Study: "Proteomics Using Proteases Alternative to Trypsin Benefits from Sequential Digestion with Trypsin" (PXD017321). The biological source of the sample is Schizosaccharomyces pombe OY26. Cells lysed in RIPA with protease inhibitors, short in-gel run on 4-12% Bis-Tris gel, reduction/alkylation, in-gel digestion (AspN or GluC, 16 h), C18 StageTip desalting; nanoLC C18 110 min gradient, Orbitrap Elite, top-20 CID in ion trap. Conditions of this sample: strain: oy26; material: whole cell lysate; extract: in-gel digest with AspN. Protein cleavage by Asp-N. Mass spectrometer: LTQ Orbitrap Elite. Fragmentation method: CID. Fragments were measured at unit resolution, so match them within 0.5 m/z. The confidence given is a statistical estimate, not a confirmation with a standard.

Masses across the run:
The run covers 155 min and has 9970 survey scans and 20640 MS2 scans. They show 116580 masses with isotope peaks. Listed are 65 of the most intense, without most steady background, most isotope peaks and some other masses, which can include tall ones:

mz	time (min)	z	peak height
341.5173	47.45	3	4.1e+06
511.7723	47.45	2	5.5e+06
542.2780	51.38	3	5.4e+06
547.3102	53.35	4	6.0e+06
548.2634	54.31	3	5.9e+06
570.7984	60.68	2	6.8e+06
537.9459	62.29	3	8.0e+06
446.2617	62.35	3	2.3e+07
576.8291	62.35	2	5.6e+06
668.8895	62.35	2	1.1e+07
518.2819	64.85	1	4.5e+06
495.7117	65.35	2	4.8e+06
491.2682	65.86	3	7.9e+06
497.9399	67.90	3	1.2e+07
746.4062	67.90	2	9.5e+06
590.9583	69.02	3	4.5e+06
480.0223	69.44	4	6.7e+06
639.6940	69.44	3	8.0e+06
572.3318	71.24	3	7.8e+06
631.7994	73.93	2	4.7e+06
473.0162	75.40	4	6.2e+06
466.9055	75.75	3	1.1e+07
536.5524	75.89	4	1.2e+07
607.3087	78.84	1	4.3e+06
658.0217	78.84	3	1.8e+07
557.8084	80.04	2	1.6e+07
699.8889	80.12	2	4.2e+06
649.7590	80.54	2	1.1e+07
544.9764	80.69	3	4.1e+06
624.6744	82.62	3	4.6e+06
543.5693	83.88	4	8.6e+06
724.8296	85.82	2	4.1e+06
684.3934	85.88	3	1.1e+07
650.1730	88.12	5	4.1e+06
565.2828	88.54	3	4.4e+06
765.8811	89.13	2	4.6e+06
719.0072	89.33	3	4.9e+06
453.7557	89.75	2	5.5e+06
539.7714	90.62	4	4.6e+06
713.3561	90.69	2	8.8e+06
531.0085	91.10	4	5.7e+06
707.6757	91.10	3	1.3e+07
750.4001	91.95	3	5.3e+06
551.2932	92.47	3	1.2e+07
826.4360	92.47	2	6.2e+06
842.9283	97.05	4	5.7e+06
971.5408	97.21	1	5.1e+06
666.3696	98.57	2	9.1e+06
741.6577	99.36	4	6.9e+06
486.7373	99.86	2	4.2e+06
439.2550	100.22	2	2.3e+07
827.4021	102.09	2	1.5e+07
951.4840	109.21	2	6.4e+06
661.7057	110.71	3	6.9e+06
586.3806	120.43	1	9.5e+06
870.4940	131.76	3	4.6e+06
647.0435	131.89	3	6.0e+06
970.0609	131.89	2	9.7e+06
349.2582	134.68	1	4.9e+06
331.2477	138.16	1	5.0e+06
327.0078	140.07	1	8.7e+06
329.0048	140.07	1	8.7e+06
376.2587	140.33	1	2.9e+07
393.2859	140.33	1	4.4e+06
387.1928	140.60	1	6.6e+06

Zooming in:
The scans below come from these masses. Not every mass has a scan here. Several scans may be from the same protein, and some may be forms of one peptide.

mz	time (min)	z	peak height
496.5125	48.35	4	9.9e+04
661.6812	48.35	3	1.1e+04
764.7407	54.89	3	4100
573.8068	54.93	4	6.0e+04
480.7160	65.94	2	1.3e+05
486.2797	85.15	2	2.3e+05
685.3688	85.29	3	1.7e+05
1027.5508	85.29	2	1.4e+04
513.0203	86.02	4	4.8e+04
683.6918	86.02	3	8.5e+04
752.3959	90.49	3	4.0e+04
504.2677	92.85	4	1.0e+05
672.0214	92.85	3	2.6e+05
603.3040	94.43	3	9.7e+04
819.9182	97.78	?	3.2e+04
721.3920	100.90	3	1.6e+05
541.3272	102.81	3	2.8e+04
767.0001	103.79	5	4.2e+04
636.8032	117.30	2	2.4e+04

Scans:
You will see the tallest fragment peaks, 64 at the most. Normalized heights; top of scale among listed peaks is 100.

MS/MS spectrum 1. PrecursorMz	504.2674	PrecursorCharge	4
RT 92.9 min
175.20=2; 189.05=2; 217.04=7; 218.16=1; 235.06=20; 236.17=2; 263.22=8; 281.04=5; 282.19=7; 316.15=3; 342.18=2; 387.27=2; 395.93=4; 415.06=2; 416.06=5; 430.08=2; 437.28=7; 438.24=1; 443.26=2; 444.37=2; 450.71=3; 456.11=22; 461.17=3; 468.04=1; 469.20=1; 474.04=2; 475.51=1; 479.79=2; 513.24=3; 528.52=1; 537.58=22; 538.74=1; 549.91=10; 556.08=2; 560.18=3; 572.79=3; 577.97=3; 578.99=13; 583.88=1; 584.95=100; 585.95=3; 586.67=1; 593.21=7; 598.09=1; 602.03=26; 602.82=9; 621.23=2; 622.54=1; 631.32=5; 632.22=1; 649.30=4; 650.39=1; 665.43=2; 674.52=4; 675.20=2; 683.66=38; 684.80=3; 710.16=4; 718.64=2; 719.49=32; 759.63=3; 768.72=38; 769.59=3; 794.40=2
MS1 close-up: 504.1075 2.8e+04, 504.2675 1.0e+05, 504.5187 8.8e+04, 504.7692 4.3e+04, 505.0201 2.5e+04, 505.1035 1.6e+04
Interpretation: DFSEVAYETVLEKVTRK
Posterior probability: 0.99
From: Cofilin (cof1, P78929)
Fragment assignments: a2 = 235.06 | b2 = 263.22 | y11^3 = 456.11 | b4-18 = 461.17 | y9^2 = 537.58 | y14-18^3 = 549.91 | y15^3 = 584.95 | y10^2 = 602.03 | b6 = 649.30 | b6 13C = 650.39 | y11^2 = 683.66 | y13^2 = 768.72

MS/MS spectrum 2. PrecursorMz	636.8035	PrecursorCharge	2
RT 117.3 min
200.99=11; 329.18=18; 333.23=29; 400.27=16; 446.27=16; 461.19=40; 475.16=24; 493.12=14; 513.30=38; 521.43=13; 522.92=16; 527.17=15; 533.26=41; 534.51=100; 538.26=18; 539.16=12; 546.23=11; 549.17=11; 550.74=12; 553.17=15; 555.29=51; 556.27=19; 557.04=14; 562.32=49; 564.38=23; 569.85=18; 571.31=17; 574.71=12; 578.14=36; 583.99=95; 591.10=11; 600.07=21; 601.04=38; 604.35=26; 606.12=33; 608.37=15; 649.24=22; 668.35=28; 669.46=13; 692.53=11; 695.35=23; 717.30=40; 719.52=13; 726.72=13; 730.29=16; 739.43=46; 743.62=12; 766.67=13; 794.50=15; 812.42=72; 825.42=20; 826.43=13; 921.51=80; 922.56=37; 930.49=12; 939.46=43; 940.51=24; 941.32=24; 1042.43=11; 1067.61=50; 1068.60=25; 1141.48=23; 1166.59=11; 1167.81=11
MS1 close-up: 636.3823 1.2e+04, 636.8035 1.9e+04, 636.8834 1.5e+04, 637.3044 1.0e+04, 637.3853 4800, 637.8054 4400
Interpretation: DFSEVAYETVL
Posterior probability: 0.90
From: Cofilin (cof1, P78929)
Fragment assignments: y4 = 461.19 | b5 = 578.14 | b6 = 649.24 | y6 = 695.35 | y7 = 794.50 | b7 = 812.42 | b8 = 941.32 | b9 = 1042.43 | b10 = 1141.48

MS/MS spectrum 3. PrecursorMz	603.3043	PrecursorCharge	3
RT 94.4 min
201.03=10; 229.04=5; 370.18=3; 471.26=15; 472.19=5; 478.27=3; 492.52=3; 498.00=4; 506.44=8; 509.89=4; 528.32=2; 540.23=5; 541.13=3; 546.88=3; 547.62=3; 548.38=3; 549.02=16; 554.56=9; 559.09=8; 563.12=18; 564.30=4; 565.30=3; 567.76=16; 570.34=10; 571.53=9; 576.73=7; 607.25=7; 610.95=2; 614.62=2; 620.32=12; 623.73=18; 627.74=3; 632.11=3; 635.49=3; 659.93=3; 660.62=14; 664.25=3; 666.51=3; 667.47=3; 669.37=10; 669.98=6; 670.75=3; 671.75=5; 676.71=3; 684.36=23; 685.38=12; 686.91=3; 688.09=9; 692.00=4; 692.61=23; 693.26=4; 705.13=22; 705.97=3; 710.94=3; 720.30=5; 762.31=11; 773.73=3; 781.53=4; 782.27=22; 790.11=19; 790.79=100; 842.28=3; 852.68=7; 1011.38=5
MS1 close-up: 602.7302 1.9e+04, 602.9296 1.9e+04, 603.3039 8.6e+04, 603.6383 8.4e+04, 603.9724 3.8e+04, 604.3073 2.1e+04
Interpretation: DLGNYERYLNVTLTH
Posterior probability: 0.99
From: CTP synthase (ura7, O42644)
Fragment assignments: b2 = 229.04 | y3 = 370.18 | y4 = 471.26 | y4 13C = 472.19 | b8^2 = 506.44 | b9^2 or b5 = 563.12 | y5 = 570.34 | y10^2 = 623.73 | b11^2 = 669.37 | y6 = 684.36 | y6 13C = 685.38 | y11^2 = 705.13 | y12^2 = 762.31 | y13^2 = 790.79 | b8 = 1011.38

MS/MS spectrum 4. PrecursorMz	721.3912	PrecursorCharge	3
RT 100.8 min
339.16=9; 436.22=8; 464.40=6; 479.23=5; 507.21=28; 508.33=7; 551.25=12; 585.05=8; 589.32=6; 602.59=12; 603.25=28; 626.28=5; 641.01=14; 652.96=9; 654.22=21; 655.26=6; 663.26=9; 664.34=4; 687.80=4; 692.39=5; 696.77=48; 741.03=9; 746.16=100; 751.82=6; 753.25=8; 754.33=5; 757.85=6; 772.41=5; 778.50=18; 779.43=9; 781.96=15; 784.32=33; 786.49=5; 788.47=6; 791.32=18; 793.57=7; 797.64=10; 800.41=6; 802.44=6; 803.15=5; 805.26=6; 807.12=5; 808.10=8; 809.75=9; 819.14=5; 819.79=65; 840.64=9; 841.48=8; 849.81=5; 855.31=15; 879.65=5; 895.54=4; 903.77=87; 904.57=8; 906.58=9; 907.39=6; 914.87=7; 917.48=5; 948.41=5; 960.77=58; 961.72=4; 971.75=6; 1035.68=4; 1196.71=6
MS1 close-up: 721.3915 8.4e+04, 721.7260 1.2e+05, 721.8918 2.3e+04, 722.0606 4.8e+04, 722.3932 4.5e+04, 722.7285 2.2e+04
Interpretation: EINPAFVSRLEQGGISFIGK
Posterior probability: 0.99
From: CTP synthase (ura7, O42644)
Fragment assignments: b3-18 = 339.16 | b4-18 = 436.22 | y4 = 464.40 | b5-18 = 507.21 | y5 = 551.25 | y18^3 = 641.01 | y12^2 = 652.96 | b6-18 = 654.22 | y13^2 = 696.77 | b14-18^2 = 741.03 | y14^2 = 746.16 | y8 = 778.50 | y8 13C = 779.43 | b15-18^2 = 797.64 | y15^2 = 819.79 | y16^2 = 855.31 | y17^2 = 903.77 | y9 = 906.58 | y9 13C = 907.39 | y18^2 = 960.77 | y10 = 1035.68

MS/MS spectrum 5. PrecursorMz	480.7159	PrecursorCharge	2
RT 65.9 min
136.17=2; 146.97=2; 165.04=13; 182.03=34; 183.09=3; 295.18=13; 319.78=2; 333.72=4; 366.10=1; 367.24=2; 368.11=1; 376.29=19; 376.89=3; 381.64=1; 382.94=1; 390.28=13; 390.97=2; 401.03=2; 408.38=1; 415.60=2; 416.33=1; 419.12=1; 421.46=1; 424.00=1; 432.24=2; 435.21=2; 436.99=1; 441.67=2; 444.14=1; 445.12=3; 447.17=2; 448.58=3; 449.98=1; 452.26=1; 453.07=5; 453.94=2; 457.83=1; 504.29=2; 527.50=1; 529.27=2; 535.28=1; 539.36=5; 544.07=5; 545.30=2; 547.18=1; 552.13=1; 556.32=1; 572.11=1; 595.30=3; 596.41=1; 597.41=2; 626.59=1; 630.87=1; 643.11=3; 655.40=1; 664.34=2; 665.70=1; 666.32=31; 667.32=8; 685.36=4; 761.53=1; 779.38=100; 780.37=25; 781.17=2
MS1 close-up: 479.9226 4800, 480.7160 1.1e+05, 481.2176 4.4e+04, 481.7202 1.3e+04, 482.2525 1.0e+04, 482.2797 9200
Interpretation: DC(cam)RYAIY
Posterior probability: 0.99
From: Cofilin (cof1, P78929)
Fragment assignments: y1-17 = 165.04 | y1 = 182.03 | y2 = 295.18 | b6^2 = 390.28 | b3 = 432.24 | b4 = 595.30 | b4 13C = 596.41 | b5 = 666.32 | b5 13C = 667.32 | y5 = 685.36 | b6 = 779.38 | b6 13C = 780.37

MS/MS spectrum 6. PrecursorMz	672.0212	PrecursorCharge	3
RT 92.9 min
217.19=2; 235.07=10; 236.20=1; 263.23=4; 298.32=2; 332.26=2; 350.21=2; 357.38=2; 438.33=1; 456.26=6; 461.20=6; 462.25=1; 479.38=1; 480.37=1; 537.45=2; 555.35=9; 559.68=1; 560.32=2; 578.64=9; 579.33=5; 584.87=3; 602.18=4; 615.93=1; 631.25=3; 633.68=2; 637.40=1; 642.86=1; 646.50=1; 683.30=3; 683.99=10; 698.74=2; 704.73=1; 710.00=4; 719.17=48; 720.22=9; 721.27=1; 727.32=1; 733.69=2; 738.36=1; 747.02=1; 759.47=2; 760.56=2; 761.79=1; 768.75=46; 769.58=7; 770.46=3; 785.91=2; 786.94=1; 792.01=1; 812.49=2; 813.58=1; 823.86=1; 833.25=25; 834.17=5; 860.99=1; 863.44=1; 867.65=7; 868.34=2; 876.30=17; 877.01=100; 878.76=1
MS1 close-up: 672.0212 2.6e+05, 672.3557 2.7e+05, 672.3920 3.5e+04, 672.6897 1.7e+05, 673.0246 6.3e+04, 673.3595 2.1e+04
Same neutral mass as scan 1, at another charge and at about the same time. Shared peaks include scan 1's b2, y10^2, y11^3, y13^2 and y15^3.
Interpretation: DFSEVAYETVLEKVTRK
Posterior probability: 0.99
From: Cofilin (cof1, P78929)
Fragment assignments: a2 = 235.07 | b2 = 263.23 | b3-18 = 332.26 | y11^3 = 456.26 | b4-18 = 461.20 | b4-18 13C = 462.25 | b5-18 = 560.32 | y15^3 = 584.87 | y10^2 = 602.18 | y12-18^2 = 710.00 | y12^2 = 719.17 | y13^2 = 768.75 | y14^2 = 833.25 | y15-18^2 = 867.65 | y15^2 = 876.30

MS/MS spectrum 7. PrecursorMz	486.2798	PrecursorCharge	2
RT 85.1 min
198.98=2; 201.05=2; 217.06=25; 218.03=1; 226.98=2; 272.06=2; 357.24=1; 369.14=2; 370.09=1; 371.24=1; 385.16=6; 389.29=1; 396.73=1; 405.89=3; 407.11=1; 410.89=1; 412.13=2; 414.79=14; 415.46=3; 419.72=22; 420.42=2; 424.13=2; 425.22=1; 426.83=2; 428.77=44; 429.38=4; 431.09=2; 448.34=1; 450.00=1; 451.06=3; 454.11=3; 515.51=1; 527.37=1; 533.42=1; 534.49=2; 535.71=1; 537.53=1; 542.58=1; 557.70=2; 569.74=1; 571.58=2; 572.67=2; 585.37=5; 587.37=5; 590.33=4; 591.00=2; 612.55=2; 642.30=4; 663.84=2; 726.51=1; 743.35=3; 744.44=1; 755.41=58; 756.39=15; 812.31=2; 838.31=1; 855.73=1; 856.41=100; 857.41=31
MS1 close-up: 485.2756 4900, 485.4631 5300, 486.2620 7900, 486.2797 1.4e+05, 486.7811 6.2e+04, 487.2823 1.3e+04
Interpretation: DLRSLGITP
Posterior probability: 0.65
Alternatives: LDRSLGITP (prob. 0.30)
Two adjacent residues could be the other way round.
From: CTP synthase (ura7, O42644), if the peptide is right
Fragment assignments for the leading candidate: y2-18 = 198.98 | a2 = 201.05 | y2 = 217.06 | b3 = 385.16 | y8-18^2 or b8-18^2 = 419.72 | y8^2 or b8^2 = 428.77 | b4-18 = 454.11 | b5 = 585.37 | y6 = 587.37 | b6 = 642.30 | y7 = 743.35 | y7 13C = 744.44 | b7 = 755.41 | b7 13C = 756.39 | y8 or b8 = 856.41

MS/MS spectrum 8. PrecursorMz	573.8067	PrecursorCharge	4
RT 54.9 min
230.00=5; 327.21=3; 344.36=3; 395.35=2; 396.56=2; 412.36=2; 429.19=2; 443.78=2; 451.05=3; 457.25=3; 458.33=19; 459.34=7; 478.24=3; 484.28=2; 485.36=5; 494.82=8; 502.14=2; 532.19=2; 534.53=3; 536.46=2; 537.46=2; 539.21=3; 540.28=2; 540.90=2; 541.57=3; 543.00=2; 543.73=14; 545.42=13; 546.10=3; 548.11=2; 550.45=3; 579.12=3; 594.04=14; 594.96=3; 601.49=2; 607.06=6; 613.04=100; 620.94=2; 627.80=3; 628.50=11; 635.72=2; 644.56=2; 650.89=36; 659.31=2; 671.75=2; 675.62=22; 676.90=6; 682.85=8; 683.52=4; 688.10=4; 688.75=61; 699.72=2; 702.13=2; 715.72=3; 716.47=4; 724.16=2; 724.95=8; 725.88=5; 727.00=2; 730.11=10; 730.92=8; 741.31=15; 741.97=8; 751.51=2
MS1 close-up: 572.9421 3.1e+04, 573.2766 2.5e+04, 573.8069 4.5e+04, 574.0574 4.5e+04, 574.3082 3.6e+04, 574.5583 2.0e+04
Interpretation: DNNITTGKVYSNVIQKERRG
Posterior probability: 0.99
From: CTP synthase (ura7, O42644)
Fragment assignments: b2 = 230.00 | b4 = 457.25 | y10^2 = 594.04 | y16^3 = 613.04 | y5-17 = 628.50 | b6 = 659.31 | y11^2 = 675.62 | y18^3 = 688.75 | y12^2 = 724.95

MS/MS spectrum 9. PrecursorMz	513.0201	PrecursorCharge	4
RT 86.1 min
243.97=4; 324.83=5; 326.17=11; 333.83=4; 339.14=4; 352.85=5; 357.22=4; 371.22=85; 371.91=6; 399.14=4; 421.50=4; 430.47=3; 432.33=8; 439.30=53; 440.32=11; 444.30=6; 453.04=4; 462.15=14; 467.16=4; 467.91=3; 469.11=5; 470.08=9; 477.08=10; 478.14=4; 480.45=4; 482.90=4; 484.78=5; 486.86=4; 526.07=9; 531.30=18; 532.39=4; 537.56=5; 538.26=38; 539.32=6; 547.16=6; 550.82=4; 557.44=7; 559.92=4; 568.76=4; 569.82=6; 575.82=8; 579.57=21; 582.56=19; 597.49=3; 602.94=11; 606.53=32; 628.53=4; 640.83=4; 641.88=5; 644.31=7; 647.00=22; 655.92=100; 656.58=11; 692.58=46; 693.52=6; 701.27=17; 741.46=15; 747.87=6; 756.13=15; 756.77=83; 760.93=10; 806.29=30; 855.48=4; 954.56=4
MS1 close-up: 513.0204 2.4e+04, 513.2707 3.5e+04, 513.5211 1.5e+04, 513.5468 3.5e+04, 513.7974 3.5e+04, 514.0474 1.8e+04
Interpretation: DKISLFC(cam)HVGPEQVLAVH
Posterior probability: 0.99
From: CTP synthase (ura7, O42644)
Fragment assignments: b2 = 243.97 | y3 = 326.17 | b3 = 357.22 | y4 = 439.30 | y4 13C = 440.32 | b4 = 444.30 | b12^3 = 462.15 | y5 = 538.26 | b9^2 = 550.82 | b5 = 557.44 | b10^2 = 579.57 | y16^3 = 602.94 | b12^2 = 692.58 | b13^2 = 756.77 | b14^2 = 806.29

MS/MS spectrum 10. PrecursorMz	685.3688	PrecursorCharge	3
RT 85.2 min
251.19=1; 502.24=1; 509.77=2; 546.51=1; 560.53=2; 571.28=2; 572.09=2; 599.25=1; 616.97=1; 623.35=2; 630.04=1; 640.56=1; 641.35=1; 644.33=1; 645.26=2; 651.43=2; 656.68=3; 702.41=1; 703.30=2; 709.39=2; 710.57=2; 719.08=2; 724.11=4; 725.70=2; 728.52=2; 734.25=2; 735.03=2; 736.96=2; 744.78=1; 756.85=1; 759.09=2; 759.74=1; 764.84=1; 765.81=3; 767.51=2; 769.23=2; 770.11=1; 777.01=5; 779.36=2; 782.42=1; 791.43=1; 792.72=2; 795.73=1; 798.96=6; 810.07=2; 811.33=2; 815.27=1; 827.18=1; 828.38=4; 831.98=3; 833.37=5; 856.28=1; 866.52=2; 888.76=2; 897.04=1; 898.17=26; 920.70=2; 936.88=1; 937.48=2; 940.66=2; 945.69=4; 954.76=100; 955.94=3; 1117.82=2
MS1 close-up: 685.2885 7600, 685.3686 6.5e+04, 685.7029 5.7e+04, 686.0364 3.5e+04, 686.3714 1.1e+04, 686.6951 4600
Interpretation: DYLGKTVQIVPHVTNEIQ
Posterior probability: 0.99
From: CTP synthase (ura7, O42644)
Fragment assignments: y6 = 703.30 | y15^2 = 831.98 | b15^2 = 833.37 | b16^2 = 898.17 | y8 = 937.48 | b17^2 = 954.76

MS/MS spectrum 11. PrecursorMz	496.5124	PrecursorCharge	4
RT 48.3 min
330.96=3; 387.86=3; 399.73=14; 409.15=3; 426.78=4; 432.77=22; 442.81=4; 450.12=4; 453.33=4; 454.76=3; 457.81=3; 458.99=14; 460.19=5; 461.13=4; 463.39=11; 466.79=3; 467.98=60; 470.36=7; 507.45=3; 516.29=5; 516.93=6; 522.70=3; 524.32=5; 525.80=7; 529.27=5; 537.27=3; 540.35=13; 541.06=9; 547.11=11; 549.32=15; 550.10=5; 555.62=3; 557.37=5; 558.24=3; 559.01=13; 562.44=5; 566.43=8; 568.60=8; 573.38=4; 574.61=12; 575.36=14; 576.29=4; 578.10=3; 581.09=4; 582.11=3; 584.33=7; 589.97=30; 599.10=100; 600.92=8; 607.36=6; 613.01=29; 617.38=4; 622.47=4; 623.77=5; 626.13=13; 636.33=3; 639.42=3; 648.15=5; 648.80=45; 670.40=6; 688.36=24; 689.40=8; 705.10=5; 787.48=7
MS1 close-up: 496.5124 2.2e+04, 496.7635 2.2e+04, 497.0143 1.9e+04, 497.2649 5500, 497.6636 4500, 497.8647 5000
Interpretation: DTKTEIVVEKKSTDKDF
Posterior probability: 0.99
From: Cofilin (cof1, P78929)
Fragment assignments: y10^3 = 399.73 | y3 = 409.15 | y11^3 = 432.77 | y4 = 524.32 | y9^2 = 549.32 | b5 = 575.36 | b5 13C = 576.29 | y15^3 or y10-18^2 = 589.97 | y10^2 = 599.10 | y11^2 = 648.80 | b6 = 688.36 | b6 13C = 689.40 | b7 = 787.48

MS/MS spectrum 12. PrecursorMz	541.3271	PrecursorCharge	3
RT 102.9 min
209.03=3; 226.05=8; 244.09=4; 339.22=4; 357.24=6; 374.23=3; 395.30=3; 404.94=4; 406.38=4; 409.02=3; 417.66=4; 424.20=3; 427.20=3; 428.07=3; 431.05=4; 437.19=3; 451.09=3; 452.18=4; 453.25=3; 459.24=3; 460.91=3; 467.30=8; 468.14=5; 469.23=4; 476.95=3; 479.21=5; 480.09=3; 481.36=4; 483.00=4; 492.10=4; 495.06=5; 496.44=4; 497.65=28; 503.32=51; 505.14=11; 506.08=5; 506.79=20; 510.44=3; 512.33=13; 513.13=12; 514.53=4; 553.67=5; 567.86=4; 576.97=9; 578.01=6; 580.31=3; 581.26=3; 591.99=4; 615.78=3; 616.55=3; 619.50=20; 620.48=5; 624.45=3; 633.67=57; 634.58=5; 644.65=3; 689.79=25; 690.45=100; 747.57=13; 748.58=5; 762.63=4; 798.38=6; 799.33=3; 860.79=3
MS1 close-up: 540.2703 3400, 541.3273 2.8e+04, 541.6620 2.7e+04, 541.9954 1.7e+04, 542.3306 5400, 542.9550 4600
Interpretation: DKLLEYLKIRFAL
Posterior probability: 0.99
From: CTP synthase (ura7, O42644)
Fragment assignments: b3-18 = 339.22 | b3 = 357.24 | b12^3 or y12-17^3 = 497.65 | y12^3 = 503.32 | y8^2 = 512.33 | y9^2 = 576.97 | y5 = 619.50 | y5 13C = 620.48 | y10^2 = 633.67 | y11^2 = 689.79 | y6 = 747.57 | y6 13C = 748.58

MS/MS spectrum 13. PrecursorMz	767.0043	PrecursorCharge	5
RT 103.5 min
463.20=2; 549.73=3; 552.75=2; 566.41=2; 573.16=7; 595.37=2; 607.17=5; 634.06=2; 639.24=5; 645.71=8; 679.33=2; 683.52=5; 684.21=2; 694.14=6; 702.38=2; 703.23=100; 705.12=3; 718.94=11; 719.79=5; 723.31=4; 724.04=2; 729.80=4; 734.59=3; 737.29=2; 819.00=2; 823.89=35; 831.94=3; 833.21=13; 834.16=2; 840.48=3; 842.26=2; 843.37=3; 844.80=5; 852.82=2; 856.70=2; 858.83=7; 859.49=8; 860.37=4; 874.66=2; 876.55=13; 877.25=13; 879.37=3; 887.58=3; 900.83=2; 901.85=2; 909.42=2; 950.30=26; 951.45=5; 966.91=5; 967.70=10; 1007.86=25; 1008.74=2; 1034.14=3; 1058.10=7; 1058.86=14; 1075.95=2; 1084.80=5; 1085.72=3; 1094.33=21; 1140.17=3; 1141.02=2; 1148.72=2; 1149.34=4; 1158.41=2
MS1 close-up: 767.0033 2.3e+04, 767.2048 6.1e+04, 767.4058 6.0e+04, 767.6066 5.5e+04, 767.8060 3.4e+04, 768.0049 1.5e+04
Relative to scan 6, this peptide measures about 1816.94 Da heavier. Shared peaks include that scan's y12^2, y14^2 and y15^2.
Interpretation: DTLRRAFTGIGTDIQATDFSEVAYETVLEKVTRK
Posterior probability: 0.90
From: Cofilin (cof1, P78929)
Fragment assignments: b13^2 = 703.23 | y12^2 = 718.94 | b15^2 = 823.89 | y14^2 = 833.21 | y15^2 = 876.55 | b24^3 = 877.25 | y16^2 = 950.30 | y17^2 = 1007.86

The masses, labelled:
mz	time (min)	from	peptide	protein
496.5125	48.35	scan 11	DTKTEIVVEKKSTDKDF	cof1
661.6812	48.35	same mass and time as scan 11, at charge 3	DTKTEIVVEKKSTDKDF	cof1
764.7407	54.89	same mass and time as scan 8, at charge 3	DNNITTGKVYSNVIQKERRG	ura7
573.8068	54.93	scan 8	DNNITTGKVYSNVIQKERRG	ura7
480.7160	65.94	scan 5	DC(cam)RYAIY	cof1
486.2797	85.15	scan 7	DLRSLGITP (uncertain)	ura7, if the peptide is right
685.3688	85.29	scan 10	DYLGKTVQIVPHVTNEIQ	ura7
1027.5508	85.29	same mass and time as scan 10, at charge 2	DYLGKTVQIVPHVTNEIQ	ura7
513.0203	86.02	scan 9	DKISLFC(cam)HVGPEQVLAVH	ura7
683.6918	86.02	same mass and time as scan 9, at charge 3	DKISLFC(cam)HVGPEQVLAVH	ura7
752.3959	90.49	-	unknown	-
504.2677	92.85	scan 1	DFSEVAYETVLEKVTRK	cof1
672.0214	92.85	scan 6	DFSEVAYETVLEKVTRK	cof1
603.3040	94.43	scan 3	DLGNYERYLNVTLTH	ura7
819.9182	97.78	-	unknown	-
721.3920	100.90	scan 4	EINPAFVSRLEQGGISFIGK	ura7
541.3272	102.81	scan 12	DKLLEYLKIRFAL	ura7
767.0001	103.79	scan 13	DTLRRAFTGIGTDIQATDFSEVAYETVLEKVTRK	cof1
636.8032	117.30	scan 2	DFSEVAYETVL	cof1

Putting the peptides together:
- Scans 1, 2, 5, 6, 11 and 13: 5 peptides of Cofilin (cof1, P78929). These scans cover residues 34-50, 61-67 and 104-137 of its 137 residues.
- Scans 3, 4, 8, 9, 10 and 12: 6 peptides of CTP synthase (ura7, O42644). These scans cover residues 70-122, 226-243, 257-269 and 489-508 of its 600 residues. Scan 7 may belong here too.